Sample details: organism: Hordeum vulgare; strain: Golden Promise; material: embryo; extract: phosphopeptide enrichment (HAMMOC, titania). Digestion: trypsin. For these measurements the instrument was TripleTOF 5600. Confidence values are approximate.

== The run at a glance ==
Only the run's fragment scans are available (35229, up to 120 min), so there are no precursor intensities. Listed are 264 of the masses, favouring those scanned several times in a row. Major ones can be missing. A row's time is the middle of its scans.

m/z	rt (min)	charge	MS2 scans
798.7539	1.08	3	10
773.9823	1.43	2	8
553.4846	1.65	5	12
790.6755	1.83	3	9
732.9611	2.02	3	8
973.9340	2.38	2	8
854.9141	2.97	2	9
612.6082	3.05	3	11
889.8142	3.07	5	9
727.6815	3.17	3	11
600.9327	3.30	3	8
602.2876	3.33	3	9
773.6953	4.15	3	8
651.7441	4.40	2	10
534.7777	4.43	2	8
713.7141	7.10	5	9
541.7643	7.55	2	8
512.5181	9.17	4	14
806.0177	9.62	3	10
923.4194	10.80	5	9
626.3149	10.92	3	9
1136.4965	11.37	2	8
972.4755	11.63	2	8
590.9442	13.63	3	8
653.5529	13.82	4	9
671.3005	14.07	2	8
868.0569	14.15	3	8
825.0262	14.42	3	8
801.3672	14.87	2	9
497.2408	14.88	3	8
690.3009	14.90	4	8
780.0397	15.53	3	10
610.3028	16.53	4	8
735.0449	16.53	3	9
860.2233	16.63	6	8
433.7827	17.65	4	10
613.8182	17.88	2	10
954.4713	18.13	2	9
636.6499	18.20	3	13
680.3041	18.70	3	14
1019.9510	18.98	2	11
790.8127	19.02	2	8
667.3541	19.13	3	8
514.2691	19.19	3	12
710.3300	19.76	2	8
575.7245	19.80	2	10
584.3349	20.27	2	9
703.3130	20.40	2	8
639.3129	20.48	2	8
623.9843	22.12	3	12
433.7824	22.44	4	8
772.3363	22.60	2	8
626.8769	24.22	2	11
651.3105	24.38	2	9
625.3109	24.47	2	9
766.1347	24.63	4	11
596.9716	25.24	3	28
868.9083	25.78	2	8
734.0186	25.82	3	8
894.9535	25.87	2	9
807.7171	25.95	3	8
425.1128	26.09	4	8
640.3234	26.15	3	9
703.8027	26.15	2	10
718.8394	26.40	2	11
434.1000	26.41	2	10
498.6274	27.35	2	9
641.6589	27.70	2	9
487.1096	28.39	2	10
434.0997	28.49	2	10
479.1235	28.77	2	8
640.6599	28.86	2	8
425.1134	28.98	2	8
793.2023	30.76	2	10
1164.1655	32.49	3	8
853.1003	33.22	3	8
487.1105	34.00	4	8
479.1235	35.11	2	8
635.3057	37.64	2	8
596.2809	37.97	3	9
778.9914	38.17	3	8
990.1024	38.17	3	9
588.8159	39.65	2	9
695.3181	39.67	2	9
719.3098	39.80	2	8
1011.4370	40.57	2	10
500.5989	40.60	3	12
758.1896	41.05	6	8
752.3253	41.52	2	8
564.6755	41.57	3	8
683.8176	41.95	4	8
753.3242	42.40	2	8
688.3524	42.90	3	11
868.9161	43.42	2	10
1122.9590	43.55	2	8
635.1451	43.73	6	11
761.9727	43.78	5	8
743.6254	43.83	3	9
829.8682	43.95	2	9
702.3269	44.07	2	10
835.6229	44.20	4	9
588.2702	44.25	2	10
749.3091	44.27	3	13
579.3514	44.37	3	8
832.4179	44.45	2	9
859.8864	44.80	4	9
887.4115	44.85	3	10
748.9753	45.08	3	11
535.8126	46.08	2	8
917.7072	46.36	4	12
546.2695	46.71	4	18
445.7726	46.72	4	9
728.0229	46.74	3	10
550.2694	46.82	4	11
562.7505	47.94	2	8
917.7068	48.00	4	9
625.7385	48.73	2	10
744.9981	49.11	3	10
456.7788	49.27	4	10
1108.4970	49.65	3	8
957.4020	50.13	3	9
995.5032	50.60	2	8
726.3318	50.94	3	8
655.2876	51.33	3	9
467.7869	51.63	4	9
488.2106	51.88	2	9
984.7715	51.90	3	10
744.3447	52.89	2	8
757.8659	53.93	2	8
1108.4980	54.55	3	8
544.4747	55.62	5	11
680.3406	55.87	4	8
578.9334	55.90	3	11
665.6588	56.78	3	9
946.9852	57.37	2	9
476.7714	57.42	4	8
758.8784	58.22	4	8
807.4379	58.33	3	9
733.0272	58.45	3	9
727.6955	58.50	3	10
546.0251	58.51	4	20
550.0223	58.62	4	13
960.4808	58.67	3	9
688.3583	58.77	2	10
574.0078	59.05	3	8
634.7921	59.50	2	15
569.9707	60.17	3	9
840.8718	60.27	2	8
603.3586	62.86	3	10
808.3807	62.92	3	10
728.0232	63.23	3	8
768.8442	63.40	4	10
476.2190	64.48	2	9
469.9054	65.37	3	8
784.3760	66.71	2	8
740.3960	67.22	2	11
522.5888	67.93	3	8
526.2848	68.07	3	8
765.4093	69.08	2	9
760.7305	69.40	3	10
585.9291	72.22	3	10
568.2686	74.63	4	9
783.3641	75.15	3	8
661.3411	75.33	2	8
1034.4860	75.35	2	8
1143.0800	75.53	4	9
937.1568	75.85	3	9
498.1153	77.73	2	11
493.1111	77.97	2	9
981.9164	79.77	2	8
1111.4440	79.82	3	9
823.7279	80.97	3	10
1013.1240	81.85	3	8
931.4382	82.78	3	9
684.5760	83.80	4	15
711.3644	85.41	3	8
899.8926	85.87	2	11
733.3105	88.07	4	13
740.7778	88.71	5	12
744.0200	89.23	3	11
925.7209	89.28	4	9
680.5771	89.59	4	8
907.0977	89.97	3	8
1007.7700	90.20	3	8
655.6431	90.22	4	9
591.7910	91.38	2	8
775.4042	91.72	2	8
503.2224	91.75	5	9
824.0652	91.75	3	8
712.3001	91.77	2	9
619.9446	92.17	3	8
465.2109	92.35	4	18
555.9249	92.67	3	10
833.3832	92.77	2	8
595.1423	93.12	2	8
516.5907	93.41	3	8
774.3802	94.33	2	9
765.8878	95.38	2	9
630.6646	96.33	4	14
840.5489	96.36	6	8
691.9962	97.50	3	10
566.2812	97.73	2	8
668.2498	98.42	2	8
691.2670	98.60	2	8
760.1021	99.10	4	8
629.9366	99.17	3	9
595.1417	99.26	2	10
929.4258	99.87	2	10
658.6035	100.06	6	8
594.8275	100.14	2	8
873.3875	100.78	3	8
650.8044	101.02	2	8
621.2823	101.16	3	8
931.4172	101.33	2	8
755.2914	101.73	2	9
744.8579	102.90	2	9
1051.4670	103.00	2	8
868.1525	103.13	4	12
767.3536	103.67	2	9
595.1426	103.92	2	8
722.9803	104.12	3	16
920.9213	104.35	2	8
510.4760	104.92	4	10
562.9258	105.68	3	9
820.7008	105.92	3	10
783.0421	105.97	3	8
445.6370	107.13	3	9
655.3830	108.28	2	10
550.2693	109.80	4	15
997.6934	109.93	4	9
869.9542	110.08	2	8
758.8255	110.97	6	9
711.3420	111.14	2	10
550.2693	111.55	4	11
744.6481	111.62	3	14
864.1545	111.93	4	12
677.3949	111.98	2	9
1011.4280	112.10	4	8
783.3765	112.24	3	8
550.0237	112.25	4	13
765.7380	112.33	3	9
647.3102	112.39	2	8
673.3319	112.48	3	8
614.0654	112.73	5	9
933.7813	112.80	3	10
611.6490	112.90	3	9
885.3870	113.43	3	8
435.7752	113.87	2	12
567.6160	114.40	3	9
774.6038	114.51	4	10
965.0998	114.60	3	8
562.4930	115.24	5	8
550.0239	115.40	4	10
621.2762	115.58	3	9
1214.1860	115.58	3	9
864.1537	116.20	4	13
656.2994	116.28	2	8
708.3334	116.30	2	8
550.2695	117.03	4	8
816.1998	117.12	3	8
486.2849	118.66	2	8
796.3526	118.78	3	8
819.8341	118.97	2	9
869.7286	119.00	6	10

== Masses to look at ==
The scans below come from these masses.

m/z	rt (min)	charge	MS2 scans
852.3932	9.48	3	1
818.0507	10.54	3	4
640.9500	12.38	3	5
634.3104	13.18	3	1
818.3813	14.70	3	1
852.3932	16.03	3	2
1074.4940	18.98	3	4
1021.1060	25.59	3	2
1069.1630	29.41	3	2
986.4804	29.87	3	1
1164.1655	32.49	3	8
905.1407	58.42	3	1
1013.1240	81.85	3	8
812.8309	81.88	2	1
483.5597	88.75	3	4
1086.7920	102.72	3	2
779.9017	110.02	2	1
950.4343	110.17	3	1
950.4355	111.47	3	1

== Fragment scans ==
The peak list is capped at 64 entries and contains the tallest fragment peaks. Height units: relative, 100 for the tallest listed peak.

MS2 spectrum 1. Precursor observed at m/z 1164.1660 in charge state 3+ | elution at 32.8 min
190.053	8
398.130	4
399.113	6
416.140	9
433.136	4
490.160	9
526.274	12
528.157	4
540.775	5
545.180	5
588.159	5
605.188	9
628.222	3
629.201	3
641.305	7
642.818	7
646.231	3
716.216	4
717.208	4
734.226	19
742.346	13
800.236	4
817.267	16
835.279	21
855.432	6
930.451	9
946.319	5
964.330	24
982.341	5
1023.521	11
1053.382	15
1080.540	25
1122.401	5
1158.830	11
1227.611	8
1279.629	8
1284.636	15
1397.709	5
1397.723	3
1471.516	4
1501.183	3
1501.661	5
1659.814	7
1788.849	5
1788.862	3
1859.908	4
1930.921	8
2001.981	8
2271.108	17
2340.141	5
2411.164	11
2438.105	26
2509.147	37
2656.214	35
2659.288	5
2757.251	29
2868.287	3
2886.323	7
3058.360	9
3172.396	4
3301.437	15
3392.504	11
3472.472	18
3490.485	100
Proposed peptide: unknown

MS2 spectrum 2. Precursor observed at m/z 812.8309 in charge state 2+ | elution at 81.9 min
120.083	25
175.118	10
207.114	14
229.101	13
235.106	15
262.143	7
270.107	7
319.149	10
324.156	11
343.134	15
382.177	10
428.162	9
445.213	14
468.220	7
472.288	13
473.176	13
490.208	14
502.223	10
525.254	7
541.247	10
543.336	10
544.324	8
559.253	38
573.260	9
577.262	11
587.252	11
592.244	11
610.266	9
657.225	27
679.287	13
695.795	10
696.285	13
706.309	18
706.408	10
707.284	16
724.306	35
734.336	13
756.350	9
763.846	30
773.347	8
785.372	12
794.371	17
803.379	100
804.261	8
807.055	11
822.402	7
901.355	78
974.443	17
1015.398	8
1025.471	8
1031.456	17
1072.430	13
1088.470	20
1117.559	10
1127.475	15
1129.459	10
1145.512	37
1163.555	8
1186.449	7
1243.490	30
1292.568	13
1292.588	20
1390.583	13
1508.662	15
Proposed peptide: SFFGGGGNPFGGGGSS(ph)R
Match confidence: 0.50
Alternative assignments: SFFGGGGNPFGGGGS(ph)SR - 0.50
The site of the modification is ambiguous.
Matched peaks, taking the likeliest candidate:
120.083,immonium F
175.118,y1
207.114,a2
235.106,b2
382.177,b3
445.213,y5-H3PO4
559.253,y7-H3PO4
573.260,y14-H3PO4++
592.244,b7-H2O
610.266,b7
657.225,y7
707.284,b8-NH3
724.306,b8
763.846,prec-H3PO4++
803.379,y9-H3PO4
901.355,y9
974.443,y11-H3PO4
1015.398,y10
1031.456,y12-H3PO4
1072.430,y11
1088.470,y13-H3PO4
1129.459,y12
1145.512,y14-H3PO4
1186.449,y13
1243.490,y14
1292.568,y15-H3PO4

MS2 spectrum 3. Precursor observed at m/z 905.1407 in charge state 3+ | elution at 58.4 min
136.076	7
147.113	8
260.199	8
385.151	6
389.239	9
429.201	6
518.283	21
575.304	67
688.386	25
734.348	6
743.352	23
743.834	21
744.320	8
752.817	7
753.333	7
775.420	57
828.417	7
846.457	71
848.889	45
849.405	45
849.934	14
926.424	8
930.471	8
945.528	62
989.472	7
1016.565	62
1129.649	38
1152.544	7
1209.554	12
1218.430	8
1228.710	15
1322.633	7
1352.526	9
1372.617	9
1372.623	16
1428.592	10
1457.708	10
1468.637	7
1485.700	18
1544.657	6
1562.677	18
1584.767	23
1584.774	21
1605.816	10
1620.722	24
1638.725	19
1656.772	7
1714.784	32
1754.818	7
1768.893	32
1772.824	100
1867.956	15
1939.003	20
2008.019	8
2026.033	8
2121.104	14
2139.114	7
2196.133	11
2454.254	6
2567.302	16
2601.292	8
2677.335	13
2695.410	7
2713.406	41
Proposed peptide: YGYTAVDRPEGYLVLAVASLGEEIK
Match confidence: 0.99
Matched peaks:
136.076,immonium Y
147.113,y1
260.199,y2
389.239,y3
429.201,int. LGEE
518.283,y4
575.304,y5
688.386,y6
734.348,b13-H2O++
743.352,b13++
775.420,y7
846.457,y8
945.528,y9
1016.565,y10
1129.649,y11
1209.554,b11
1228.710,y12
1372.617,b12
1457.708,a13
1485.700,b13
1584.767,b14
1768.893,b16
1867.956,b17
1939.003,b18
2008.019,b19-H2O
2026.033,b19
2121.104,b20-H2O
2139.114,b20
2196.133,b21
2567.302,b24
2713.406,prec

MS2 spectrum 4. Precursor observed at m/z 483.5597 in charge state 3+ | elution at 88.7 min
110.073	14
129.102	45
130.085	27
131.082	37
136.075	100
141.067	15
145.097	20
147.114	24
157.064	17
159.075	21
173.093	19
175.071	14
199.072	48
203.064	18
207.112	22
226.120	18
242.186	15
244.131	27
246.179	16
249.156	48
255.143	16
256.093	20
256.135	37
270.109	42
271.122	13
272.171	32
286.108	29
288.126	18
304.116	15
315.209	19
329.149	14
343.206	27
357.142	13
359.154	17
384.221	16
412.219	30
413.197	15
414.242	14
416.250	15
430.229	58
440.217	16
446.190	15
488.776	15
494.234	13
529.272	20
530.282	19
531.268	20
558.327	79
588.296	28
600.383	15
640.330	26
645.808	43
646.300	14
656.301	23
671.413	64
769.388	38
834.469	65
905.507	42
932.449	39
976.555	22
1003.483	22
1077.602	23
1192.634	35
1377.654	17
Proposed peptide: ASDTAAYIKDS(ph)VK
Match confidence: 0.99
Matched peaks:
129.102,y1-H2O
130.085,y1-NH3
131.082,a2
136.075,immonium Y
141.067,b2-H2O
145.097,int. TA-CO
147.114,y1
159.075,b2
173.093,int. TA
242.186,int. IK
244.131,int. KD
246.179,y2
256.093,b3-H2O
304.116,int. SDT
315.209,y3-H3PO4
357.142,b4-H2O
430.229,y4-H3PO4
446.190,b5
488.776,y9-H3PO4++
558.327,y5-H3PO4
588.296,y10++
640.330,y12-H3PO4++
645.808,y11++
656.301,y5
671.413,y6-H3PO4
769.388,y6
834.469,y7-H3PO4
905.507,y8-H3PO4
932.449,y7
976.555,y9-H3PO4
1003.483,y8
1077.602,y10-H3PO4
1192.634,y11-H3PO4
1377.654,y12

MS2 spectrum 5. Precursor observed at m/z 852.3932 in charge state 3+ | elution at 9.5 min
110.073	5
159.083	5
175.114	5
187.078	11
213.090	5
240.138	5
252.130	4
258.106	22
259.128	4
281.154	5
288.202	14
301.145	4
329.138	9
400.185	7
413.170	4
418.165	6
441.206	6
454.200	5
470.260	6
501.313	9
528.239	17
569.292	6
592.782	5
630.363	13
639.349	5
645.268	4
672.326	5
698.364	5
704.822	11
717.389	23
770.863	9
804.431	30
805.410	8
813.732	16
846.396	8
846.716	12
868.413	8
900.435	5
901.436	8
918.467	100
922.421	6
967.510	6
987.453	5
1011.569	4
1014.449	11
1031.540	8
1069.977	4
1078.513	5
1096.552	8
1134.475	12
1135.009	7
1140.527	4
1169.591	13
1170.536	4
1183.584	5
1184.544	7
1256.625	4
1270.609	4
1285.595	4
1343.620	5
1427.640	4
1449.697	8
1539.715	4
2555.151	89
Proposed peptide: DAAAAQKPDVESSS(ph)SINSSENVLR
Match confidence: 0.40
Alternative assignments: DAAAAQKPDVES(ph)SSSINSSENVLR - 0.20; DAAAAQKPDVESSSS(ph)INSSENVLR - 0.20; DAAAAQKPDVESS(ph)SSINSSENVLR - 0.15
The site of the modification is ambiguous.
Matched peaks, taking the likeliest candidate:
258.106,b3
288.202,y2
400.185,b5
501.313,y4
528.239,b6
630.363,y5
717.389,y6
804.431,y7
846.396,prec-H2O+++
846.716,prec-NH3+++
868.413,b9
901.436,y8-NH3
918.467,y8
1014.449,y18++
1031.540,y9
1069.977,y19-NH3++
1078.513,y19++
1134.475,b22++
1140.527,y21-H2O++
1270.609,b13
1285.595,y11
1539.715,b16-H3PO4
2555.151,prec

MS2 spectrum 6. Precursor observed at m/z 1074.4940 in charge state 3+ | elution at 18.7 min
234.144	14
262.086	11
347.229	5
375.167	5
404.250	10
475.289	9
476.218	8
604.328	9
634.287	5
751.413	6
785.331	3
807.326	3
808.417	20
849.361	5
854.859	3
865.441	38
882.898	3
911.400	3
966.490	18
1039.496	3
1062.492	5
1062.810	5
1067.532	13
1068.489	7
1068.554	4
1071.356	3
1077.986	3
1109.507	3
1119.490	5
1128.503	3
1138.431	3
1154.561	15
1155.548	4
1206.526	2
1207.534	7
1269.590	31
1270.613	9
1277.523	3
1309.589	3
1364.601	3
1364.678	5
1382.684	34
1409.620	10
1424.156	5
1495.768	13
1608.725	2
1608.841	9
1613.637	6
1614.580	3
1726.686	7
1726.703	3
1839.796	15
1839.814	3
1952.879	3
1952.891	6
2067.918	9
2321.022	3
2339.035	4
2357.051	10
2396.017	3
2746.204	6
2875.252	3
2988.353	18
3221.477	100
Proposed peptide: NM(ox)ITGTSQADC(gsh)AVLIIDSTTGGFEAGISK
Match confidence: 0.75
Matched peaks:
234.144,y2
262.086,b2
347.229,y3
375.167,b3
404.250,y4
475.289,y5
476.218,b4
604.328,y6
634.287,b6
751.413,y7
808.417,y8
849.361,b8
865.441,y9
966.490,y10
1067.532,y11
1068.489,prec-H2O+++
1154.561,y12
1269.590,y13
1364.601,y25-H2O++
1364.678,y14-H2O
1382.684,y14
1424.156,y26++
1495.768,y15
1608.841,y16
1613.637,b13
1726.703,b14
1839.796,b15
1952.879,b16
2067.918,b17
2339.035,b20-H2O
2357.051,b20
2396.017,b21-H2O
2746.204,y25
2875.252,b26
2988.353,b27
3221.477,prec

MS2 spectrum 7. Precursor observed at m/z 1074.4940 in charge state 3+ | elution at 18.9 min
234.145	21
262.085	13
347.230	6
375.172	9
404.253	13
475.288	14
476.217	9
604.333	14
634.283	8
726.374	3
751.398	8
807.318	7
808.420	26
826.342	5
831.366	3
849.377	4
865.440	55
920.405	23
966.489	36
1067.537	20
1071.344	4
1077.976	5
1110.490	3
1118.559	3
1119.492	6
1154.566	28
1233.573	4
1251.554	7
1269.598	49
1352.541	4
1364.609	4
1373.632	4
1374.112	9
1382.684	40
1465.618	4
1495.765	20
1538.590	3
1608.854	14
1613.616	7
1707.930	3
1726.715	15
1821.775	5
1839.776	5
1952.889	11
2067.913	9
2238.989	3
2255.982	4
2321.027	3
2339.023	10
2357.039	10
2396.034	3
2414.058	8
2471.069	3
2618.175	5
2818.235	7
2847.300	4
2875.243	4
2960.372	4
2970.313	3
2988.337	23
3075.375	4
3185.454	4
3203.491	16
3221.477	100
Proposed peptide: NM(ox)ITGTSQADC(gsh)AVLIIDSTTGGFEAGISK
Match confidence: 0.85
Matched peaks:
234.145,y2
262.085,b2
347.230,y3
375.172,b3
404.253,y4
475.288,y5
476.217,b4
604.333,y6
634.283,b6
751.398,y7
808.420,y8
831.366,b8-H2O
849.377,b8
865.440,y9
920.405,b9
966.489,y10
1067.537,y11
1154.566,y12
1269.598,y13
1364.609,y25-H2O++
1373.632,y25++
1382.684,y14
1495.765,y15
1608.854,y16
1613.616,b13
1707.930,y17
1726.715,b14
1821.775,b15-H2O
1839.776,b15
1952.889,b16
2067.913,b17
2238.989,b19-NH3
2255.982,b19
2339.023,b20-H2O
2357.039,b20
2396.034,b21-H2O
2414.058,b21
2471.069,b22
2618.175,b23
2818.235,b25
2847.300,y26
2875.243,b26
2960.372,y27
2970.313,b27-H2O
2988.337,b27
3075.375,b28
3221.477,prec

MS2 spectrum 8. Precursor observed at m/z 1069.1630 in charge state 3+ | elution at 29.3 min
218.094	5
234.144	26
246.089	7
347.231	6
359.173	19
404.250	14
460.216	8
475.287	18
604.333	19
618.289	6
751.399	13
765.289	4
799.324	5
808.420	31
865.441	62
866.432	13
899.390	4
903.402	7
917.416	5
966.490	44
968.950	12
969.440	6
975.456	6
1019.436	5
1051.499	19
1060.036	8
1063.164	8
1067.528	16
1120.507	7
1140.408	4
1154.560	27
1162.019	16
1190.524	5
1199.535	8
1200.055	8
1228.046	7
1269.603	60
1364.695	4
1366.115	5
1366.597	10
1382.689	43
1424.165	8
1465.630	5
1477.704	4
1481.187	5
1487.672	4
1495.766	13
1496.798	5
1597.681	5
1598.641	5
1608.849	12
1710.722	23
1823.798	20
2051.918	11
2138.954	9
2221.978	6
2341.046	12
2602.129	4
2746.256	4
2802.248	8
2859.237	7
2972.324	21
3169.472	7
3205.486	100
Relative to scan 7, this peptide measures about 15.99 Da lighter. Shared peaks include scan 7's y9, y10, y11, y12, y13, y14, y15 and y16. Shifted by that mass: scan 7's b2 to 246.089, b3 to 359.173, b4 to 460.216, b6 to 618.289, b14 to 1710.722.
Proposed peptide: NMITGTSQADC(gsh)AVLIIDSTTGGFEAGISK
Match confidence: 0.85
Matched peaks:
218.094,a2
234.144,y2
246.089,b2
347.231,y3
359.173,b3
404.250,y4
460.216,b4
475.287,y5
604.333,y6
618.289,b6
751.399,y7
808.420,y8
865.441,y9
966.490,y10
1019.436,b10
1063.164,prec-H2O+++
1067.528,y11
1154.560,y12
1269.603,y13
1364.695,y14-H2O
1382.689,y14
1424.165,y26++
1495.766,y15
1608.849,y16
1710.722,b14
1823.798,b15
2051.918,b17
2138.954,b18
2221.978,b19-H2O
2341.046,b20
2602.129,b23
2746.256,y25
2802.248,b25
2859.237,b26
2972.324,b27
3205.486,prec

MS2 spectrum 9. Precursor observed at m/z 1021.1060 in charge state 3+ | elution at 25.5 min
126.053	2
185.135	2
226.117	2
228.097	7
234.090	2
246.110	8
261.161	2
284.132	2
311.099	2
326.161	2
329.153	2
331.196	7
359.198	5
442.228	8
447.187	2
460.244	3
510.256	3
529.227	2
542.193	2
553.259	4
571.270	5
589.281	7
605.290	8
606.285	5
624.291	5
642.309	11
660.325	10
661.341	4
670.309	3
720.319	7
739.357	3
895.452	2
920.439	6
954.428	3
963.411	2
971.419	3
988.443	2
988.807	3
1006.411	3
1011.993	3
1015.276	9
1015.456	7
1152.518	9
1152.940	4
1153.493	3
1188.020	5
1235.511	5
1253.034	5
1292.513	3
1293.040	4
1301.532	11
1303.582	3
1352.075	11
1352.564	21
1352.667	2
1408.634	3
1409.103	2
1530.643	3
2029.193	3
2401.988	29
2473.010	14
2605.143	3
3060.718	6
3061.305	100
Proposed peptide: SSALTEAPSQLDESDS(ph)KAEDTVDGTGENK
Match confidence: 0.70
Alternative assignments: SSALTEAPSQLDES(ph)DSKAEDTVDGTGENK - 0.10; SSALTEAPS(ph)QLDESDSKAEDTVDGTGENK - 0.05
The site of the modification is ambiguous.
Matched peaks, taking the likeliest candidate:
228.097,b3-H2O
246.110,b3
261.161,y2
359.198,b4
442.228,b5-H2O
460.244,b5
571.270,b6-H2O
589.281,b6
605.290,y6
642.309,b7-H2O
660.325,b7
670.309,int. PSQLDE
720.319,y7
739.357,b8-H2O
920.439,y9
988.443,prec-H3PO4+++
1152.518,y22-H3PO4++
1188.020,y23-H3PO4++
1292.513,y24-H2O++
1293.040,y24-NH3++
1301.532,y24++
1352.075,y25++
1408.634,y26++
1409.103,b28-H3PO4++
1530.643,y14
2401.988,y22
2473.010,y23
2605.143,y25-H3PO4
3061.305,prec

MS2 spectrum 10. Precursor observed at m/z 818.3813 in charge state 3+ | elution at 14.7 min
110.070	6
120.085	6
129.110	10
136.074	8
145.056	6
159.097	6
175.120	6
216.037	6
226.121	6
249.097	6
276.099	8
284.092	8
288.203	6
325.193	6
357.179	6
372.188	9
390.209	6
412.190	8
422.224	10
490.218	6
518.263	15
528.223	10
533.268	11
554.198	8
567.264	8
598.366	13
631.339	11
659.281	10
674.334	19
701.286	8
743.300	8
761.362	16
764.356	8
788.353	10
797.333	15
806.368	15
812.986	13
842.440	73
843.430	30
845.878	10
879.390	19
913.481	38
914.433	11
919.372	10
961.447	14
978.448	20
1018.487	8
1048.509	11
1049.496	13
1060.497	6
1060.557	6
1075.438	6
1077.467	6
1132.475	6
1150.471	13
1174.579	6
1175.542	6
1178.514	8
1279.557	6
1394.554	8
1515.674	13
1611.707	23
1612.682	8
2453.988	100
Proposed peptide: KYGQDATN(deam)VGDEGGFAPNIQENK
Match confidence: 0.85
Matched peaks:
136.074,immonium Y
372.188,y3-H2O
518.263,y4
631.339,y5
764.356,b7
797.333,b16-H2O++
806.368,b16++
842.440,y7
845.878,b17-H2O++
879.390,b8
913.481,y8
961.447,b9-NH3
978.448,b9
1060.557,y9
1132.475,b11-H2O
1174.579,y11
1279.557,b12
1611.707,b16

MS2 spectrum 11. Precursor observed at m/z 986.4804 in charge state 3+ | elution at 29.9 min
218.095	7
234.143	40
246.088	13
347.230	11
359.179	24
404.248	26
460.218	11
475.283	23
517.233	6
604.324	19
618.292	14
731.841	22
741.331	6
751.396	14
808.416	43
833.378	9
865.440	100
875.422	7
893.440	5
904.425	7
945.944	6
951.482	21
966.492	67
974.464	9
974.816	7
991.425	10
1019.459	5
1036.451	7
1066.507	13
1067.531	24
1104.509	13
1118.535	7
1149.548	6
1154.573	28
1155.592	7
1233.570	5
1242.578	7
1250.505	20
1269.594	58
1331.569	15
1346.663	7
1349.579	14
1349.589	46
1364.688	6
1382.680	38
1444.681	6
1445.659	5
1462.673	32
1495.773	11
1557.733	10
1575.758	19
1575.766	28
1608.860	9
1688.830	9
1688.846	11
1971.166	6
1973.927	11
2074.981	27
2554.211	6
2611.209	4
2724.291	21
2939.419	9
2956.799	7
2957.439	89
Relative to scan 8, the neutral mass is about 248.05 Da lighter. Recurring here: scan 8's y9, y10, y11, y12, y13, y14, y15 and y16. Moved by the same mass: scan 8's b14 to 1462.673, b15 to 1575.758, b25 to 2554.211, b26 to 2611.209, b27 to 2724.291.
Proposed peptide: NMITGTSQADC(cam)AVLIIDSTTGGFEAGISK
Match confidence: 0.99
Matched peaks:
218.095,a2
234.143,y2
246.088,b2
347.230,y3
359.179,b3
404.248,y4
460.218,b4
475.283,y5
604.324,y6
618.292,b6
751.396,y7
808.416,y8
833.378,b8
865.440,y9
904.425,b9
966.492,y10
1019.459,b10
1067.531,y11
1118.535,y22-NH3++
1154.573,y12
1250.505,b12
1269.594,y13
1331.569,b13-H2O
1349.579,b13
1364.688,y14-H2O
1382.680,y14
1444.681,b14-H2O
1445.659,b14-NH3
1462.673,b14
1495.773,y15
1557.733,b15-H2O
1575.758,b15
1608.860,y16
1688.830,b16
1973.927,b19-H2O
2074.981,b20-H2O
2554.211,b25
2611.209,b26
2724.291,b27
2957.439,prec

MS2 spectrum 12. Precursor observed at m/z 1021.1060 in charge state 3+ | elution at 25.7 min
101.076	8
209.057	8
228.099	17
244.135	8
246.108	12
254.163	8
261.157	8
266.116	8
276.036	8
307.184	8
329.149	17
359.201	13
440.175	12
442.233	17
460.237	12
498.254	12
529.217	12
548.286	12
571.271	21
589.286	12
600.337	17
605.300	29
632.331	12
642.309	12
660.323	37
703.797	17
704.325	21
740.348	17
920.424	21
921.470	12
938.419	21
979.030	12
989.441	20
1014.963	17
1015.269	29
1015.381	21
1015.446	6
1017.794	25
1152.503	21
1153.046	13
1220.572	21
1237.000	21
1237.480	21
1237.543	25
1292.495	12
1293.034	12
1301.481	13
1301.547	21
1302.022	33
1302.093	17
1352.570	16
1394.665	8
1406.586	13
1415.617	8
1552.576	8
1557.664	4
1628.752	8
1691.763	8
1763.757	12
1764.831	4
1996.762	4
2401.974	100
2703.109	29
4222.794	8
Proposed peptide: SSALTEAPSQLDESDS(ph)KAEDTVDGTGENK
Match confidence: 0.45
Alternative assignments: SSALTEAPSQLDES(ph)DSKAEDTVDGTGENK - 0.30; SSALTEAPS(ph)QLDESDSKAEDTVDGTGENK - 0.10
The site of the modification is ambiguous.
Matched peaks, taking the likeliest candidate:
228.099,b3-H2O
246.108,b3
261.157,y2
442.233,b5-H2O
460.237,b5
571.271,b6-H2O
589.286,b6
605.300,y6
642.309,b7-H2O
660.323,b7
920.424,y9
1015.446,prec-NH3+++
1152.503,y22-H3PO4++
1237.000,y23++
1293.034,y24-NH3++
1301.547,y24++
1763.757,y17-H3PO4
2401.974,y22
2703.109,y25

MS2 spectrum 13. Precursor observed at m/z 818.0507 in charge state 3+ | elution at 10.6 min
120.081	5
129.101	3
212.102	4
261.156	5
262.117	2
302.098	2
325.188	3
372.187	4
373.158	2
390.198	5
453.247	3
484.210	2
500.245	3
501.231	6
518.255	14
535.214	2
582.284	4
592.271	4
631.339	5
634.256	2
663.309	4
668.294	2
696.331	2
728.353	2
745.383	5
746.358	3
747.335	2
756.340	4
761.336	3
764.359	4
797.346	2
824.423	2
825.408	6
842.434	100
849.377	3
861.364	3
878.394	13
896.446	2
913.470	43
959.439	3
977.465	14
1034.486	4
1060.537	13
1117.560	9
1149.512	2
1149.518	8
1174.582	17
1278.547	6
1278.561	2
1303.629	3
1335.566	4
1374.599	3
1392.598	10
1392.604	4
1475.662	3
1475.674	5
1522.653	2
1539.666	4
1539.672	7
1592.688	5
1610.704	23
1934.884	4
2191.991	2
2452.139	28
Against scan 10, the neutral mass is about 0.99 Da lighter. The peaks in common include that scan's b7, y4, y5, y7, y8, y9 and y11. Shifted by that mass: that scan's b8 to 878.394, b9 to 977.465, b12 to 1278.561, b16 to 1610.704.
Proposed peptide: KYGQDATNVGDEGGFAPNIQENK
Match confidence: 0.99
Matched peaks:
120.081,immonium F
129.101,y1-H2O
212.102,int. PN
261.156,y2
262.117,int. GGF
302.098,int. GDE
325.188,int. PNI
372.187,y3-H2O
390.198,y3
453.247,int. PNIQ
500.245,y4-H2O
501.231,y4-NH3
518.255,y4
582.284,int. PNIQE
592.271,b5
631.339,y5
663.309,b6
668.294,b13++
696.331,int. PNIQEN
728.353,y6-NH3
745.383,y6
747.335,b7-NH3
761.336,b15-H2O++
764.359,b7
797.346,b16-NH3++
824.423,y7-H2O
825.408,y7-NH3
842.434,y7
861.364,b8-NH3
878.394,b8
896.446,y8-NH3
913.470,y8
977.465,b9
1034.486,b10
1060.537,y9
1117.560,y10
1149.518,b11
1174.582,y11
1278.561,b12
1303.629,y12
1335.566,b13
1374.599,b14-H2O
1392.604,b14
1475.674,y14
1522.653,b15-NH3
1539.672,b15
1592.688,b16-H2O
1610.704,b16
1934.884,b19
2191.991,b21
2452.139,prec

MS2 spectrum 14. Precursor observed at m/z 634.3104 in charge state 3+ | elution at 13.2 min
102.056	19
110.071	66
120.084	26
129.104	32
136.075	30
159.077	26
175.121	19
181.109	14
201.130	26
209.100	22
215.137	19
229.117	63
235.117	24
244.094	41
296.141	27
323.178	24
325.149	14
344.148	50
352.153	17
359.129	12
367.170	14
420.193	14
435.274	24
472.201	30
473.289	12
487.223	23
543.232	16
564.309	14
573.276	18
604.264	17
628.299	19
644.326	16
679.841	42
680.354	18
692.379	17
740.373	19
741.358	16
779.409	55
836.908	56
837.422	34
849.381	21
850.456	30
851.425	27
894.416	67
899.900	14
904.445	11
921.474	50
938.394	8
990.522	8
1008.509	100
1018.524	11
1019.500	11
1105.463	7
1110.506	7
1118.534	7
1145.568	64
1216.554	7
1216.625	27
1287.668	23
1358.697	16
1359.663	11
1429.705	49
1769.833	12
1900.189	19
Proposed peptide: LDDQAAAAHSAASQEIFR
Match confidence: 0.99
Matched peaks:
102.056,immonium E
110.071,immonium H
159.077,int. SA
175.121,y1
229.117,b2
244.094,int. DQ
344.148,b3
367.170,int. AAHS
435.274,y3
472.201,b4
543.232,b5
564.309,y4
628.299,prec-H2O+++
644.326,y12++
679.841,y13++
692.379,y5
779.409,y6
836.908,y16++
850.456,y7
894.416,y17++
904.445,y8-NH3
921.474,y8
1008.509,y9
1145.568,y10
1216.625,y11
1287.668,y12
1358.697,y13
1429.705,y14
1769.833,y17-H2O

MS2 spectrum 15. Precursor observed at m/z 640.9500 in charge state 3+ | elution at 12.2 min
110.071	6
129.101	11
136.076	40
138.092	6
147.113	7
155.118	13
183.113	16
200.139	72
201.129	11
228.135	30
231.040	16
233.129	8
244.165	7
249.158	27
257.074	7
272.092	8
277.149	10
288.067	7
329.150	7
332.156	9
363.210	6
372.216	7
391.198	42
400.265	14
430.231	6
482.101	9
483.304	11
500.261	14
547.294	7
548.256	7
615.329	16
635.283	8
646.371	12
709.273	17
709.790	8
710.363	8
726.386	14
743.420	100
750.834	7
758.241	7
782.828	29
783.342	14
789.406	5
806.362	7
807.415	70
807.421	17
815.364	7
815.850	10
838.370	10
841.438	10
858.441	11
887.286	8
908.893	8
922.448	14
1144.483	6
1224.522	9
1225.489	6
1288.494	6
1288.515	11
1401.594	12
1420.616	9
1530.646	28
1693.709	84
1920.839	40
Proposed peptide: NLYLSC(gsh)DPYM(ox)RPK
Match confidence: 0.90
Matched peaks:
129.101,y1-H2O
136.076,immonium Y
147.113,y1
200.139,a2
228.135,b2
244.165,y2
363.210,a3
391.198,b3
400.265,y3
483.304,y4-CH4SO
547.294,y4
635.283,prec-NH3+++
646.371,y5-CH4SO
709.273,y9++
710.363,y5
743.420,y6-CH4SO
807.415,y6
858.441,y7-CH4SO
922.448,y7
1530.646,y10
1693.709,y11
1920.839,prec

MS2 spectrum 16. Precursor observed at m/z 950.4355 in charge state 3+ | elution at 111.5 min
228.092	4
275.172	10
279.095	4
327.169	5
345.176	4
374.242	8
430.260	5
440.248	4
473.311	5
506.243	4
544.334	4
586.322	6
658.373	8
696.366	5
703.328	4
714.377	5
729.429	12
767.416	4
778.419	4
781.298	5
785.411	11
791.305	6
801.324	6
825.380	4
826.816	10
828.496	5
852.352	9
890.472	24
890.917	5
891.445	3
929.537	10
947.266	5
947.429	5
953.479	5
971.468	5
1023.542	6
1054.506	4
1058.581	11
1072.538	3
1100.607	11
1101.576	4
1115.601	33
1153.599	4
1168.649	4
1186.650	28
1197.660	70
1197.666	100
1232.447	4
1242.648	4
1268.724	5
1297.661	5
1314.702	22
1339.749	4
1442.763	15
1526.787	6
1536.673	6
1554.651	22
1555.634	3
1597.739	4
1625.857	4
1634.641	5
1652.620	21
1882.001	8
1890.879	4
Proposed peptide: TASSSSSLSDAS(ph)AYDAAPPIPVQYLDR
Match confidence: 0.20
Alternative assignments: TASSSSSLS(ph)DASAYDAAPPIPVQYLDR - 0.20; T(ph)ASSSSSLSDASAYDAAPPIPVQYLDR - 0.10; TASS(ph)SSSLSDASAYDAAPPIPVQYLDR - 0.05
The site of the modification is ambiguous.
Matched peaks, taking the likeliest candidate:
703.328,b8-H2O
890.472,y7
1072.538,y20-H3PO4++
1100.607,y9
1197.660,y10
1232.447,b13
1268.724,y11
1339.749,y12
1554.651,b17-H3PO4
1634.641,b17-H2O
1652.620,b17
Probably mixed in: TGSVLQQAGETVANAVVGAK, charge 2, m/z 950.51; its peaks: y3 275.172, b4 345.176, y4 374.242, y5 473.311, b6 586.322, b7 714.377, b8 785.411, y9 828.496, y10 929.537, y11 1058.581, y12 1115.601, y14 1314.702, y15 1442.763, b16 1526.787, b17 1625.857

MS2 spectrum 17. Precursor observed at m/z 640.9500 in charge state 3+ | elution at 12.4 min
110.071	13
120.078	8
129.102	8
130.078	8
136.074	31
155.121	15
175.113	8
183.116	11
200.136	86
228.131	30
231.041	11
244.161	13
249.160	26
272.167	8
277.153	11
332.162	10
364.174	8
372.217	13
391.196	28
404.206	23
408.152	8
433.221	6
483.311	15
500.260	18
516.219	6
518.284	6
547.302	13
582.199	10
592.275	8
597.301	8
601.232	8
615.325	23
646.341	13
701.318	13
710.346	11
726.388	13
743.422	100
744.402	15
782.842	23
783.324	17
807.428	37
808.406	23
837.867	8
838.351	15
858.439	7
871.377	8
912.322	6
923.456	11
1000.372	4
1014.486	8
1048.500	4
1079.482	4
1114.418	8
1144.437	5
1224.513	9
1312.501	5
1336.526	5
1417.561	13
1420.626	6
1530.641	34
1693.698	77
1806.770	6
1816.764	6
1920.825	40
Same precursor as scan 15 and at about the same time. The peaks in common include that scan's b2, b3, y2, y4, y6, y10 and y11.
Proposed peptide: NLYLSC(gsh)DPYM(ox)RPK
Match confidence: 0.85
Matched peaks:
129.102,y1-H2O
136.074,immonium Y
200.136,a2
228.131,b2
244.161,y2
391.196,b3
404.206,y6++
547.302,y4
743.422,y6-CH4SO
807.428,y6
838.351,y11-H2O++
858.439,y7-CH4SO
1114.418,b7
1312.501,y8-H2O
1417.561,y9
1530.641,y10
1693.698,y11
1806.770,y12
1920.825,prec

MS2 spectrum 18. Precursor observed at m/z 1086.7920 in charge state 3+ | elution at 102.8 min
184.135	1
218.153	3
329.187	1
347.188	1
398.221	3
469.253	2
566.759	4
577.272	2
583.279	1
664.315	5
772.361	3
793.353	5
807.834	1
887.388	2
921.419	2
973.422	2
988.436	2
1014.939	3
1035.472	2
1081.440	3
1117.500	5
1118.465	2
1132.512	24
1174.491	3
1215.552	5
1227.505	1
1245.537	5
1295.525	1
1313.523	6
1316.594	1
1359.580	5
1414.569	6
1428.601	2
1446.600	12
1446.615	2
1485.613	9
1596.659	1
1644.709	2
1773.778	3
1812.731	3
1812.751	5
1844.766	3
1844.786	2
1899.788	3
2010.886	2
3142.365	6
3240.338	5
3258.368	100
Proposed peptide: FLHASTDSEEGANSPTEATT(ph)PNQESTEEAK
Match confidence: 0.99
Matched peaks:
218.153,y2
329.187,y3-H2O
347.188,y3
398.221,b3
469.253,b4
566.759,y10++
664.315,y6
772.361,b7
793.353,y7
807.834,y14++
887.388,b17++
921.419,y8
973.422,b19++
988.436,b9
1014.939,b20-H3PO4++
1035.472,y9
1132.512,y10
1174.491,b11
1215.552,y11-H3PO4
1245.537,b12
1295.525,y11-H2O
1313.523,y11
1316.594,y12-H3PO4
1359.580,b13
1414.569,y12
1428.601,b14-H2O
1446.615,b14
1485.613,y13
1596.659,y14-H2O
1644.709,b16
1773.778,b17
1812.751,y16
1844.786,b18
1899.788,y17
3258.368,prec

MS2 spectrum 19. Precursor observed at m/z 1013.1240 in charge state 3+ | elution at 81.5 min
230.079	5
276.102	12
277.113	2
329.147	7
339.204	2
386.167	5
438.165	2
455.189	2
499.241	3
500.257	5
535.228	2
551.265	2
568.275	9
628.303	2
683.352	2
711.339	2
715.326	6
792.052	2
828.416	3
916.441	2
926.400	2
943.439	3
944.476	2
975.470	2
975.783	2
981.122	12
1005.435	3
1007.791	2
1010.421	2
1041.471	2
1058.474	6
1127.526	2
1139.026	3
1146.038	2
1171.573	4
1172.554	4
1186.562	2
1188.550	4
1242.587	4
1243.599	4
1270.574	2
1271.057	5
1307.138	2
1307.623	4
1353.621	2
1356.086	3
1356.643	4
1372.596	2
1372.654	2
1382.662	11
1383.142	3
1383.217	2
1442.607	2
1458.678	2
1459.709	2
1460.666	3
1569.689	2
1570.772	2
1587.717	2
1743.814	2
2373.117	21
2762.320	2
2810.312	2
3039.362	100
Proposed peptide: NDVGLS(ph)PPNYSAGVQSEALDDLSQSHEK
Match confidence: 0.85
Matched peaks:
230.079,b2
329.147,b3
386.167,b4
568.275,b6-H3PO4
628.303,y5
715.326,y6
828.416,y7
943.439,y8
1058.474,y9
1171.573,y10
1186.562,y22++
1242.587,y11
1243.599,y11 isotope
1353.621,b14-H3PO4
1372.596,b26-H2O++
1458.678,y13
1569.689,y14-NH3

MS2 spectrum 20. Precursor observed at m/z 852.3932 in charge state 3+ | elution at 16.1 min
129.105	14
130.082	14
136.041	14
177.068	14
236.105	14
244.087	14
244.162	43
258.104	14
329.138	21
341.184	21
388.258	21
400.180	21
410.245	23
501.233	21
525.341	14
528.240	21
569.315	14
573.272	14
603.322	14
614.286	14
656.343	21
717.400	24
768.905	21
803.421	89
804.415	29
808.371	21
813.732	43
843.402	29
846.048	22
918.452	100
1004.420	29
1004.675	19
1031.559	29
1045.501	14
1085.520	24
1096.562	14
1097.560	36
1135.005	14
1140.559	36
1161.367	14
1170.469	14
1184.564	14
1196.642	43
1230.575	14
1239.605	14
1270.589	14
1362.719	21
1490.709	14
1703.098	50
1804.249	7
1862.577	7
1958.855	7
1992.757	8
Proposed peptide: DAAAAQKPDVESSSS(ph)INSSENVLR
Match confidence: 0.40
Alternative assignments: DAAAAQKPDVESSS(ph)SINSSENVLR - 0.25; DAAAAQKPDVESS(ph)SSINSSENVLR - 0.15; DAAAAQKPDVES(ph)SSSINSSENVLR - 0.10
The site of the modification is ambiguous.
Matched peaks, taking the likeliest candidate:
258.104,b3
400.180,b5
528.240,b6
656.343,b7
717.400,y6
804.415,y7
918.452,y8
1031.559,y9
1270.589,b13
1490.709,y14-H3PO4

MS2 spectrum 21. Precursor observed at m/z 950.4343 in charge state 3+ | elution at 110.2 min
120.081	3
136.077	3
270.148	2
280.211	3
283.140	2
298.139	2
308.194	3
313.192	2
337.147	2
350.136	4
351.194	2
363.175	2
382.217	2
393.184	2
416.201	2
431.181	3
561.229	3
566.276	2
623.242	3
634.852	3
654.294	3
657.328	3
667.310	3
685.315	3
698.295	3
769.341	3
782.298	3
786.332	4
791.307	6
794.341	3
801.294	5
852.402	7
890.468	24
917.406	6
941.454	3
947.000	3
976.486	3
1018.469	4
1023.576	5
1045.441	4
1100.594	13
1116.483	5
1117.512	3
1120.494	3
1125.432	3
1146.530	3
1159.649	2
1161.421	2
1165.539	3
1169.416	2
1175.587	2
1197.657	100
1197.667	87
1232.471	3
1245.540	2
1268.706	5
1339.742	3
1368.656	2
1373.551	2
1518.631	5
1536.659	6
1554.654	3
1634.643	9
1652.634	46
Proposed peptide: TAS(ph)SSSSLSDASAYDAAPPIPVQYLDR
Match confidence: 0.15
Alternative assignments: TASS(ph)SSSLSDASAYDAAPPIPVQYLDR - 0.15; TASSS(ph)SSLSDASAYDAAPPIPVQYLDR - 0.15; TASSSS(ph)SLSDASAYDAAPPIPVQYLDR - 0.15
The site of the modification is ambiguous.
Matched peaks, taking the likeliest candidate:
136.077,immonium Y
350.136,int. AYD
634.852,y11++
801.294,b8
890.468,y7
1100.594,y9
1161.421,b12
1197.667,y10
1232.471,b13
1268.706,y11
1339.742,y12
1554.654,b17-H3PO4
1634.643,b17-H2O
1652.634,b17

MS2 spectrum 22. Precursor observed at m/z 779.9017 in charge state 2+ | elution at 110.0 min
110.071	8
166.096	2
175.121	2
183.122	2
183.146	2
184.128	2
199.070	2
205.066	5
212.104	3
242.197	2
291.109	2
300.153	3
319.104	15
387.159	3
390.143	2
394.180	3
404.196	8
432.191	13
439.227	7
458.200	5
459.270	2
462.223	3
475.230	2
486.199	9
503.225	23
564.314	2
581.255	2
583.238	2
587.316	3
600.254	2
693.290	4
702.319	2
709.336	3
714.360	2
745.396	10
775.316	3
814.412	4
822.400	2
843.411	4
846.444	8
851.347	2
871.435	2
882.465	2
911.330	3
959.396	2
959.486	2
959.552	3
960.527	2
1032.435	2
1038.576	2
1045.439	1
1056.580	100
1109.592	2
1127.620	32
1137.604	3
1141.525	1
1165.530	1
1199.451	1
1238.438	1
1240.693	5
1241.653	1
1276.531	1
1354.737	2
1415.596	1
Proposed peptide: M(ox)GNIAPLTGTQGQVR
Match confidence: 0.99
Matched peaks:
175.121,y1
205.066,b2
291.109,a3
319.104,b3
404.196,a4
432.191,b4
439.227,b5-CH4SO
459.270,y4
475.230,a5
486.199,b5-NH3
503.225,b5
564.314,y11++
587.316,y5
745.396,y7
814.412,b8
846.444,y8
871.435,b9
1038.576,y10-H2O
1056.580,y10
1109.592,y11-H2O
1127.620,y11
1240.693,y12
1354.737,y13

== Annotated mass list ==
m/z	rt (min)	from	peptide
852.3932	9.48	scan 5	DAAAAQKPDVESSS(ph)SINSSENVLR (site uncertain)
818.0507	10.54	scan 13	KYGQDATNVGDEGGFAPNIQENK
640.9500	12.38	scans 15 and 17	NLYLSC(gsh)DPYM(ox)RPK
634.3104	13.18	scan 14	LDDQAAAAHSAASQEIFR
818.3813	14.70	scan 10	KYGQDATN(deam)VGDEGGFAPNIQENK
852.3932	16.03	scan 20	DAAAAQKPDVESSSS(ph)INSSENVLR (site uncertain)
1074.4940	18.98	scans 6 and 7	NM(ox)ITGTSQADC(gsh)AVLIIDSTTGGFEAGISK
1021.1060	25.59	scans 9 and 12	SSALTEAPSQLDESDS(ph)KAEDTVDGTGENK (site uncertain)
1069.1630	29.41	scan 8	NMITGTSQADC(gsh)AVLIIDSTTGGFEAGISK
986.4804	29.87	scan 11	NMITGTSQADC(cam)AVLIIDSTTGGFEAGISK
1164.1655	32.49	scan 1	no label
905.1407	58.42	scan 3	YGYTAVDRPEGYLVLAVASLGEEIK
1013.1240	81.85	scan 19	NDVGLS(ph)PPNYSAGVQSEALDDLSQSHEK
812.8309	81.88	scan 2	SFFGGGGNPFGGGGSS(ph)R (site uncertain)
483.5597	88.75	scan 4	ASDTAAYIKDS(ph)VK
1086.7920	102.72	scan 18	FLHASTDSEEGANSPTEATT(ph)PNQESTEEAK
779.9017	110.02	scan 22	M(ox)GNIAPLTGTQGQVR
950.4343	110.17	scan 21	TAS(ph)SSSSLSDASAYDAAPPIPVQYLDR (only a guess)
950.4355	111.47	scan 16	TASSSSSLSDAS(ph)AYDAAPPIPVQYLDR (only a guess)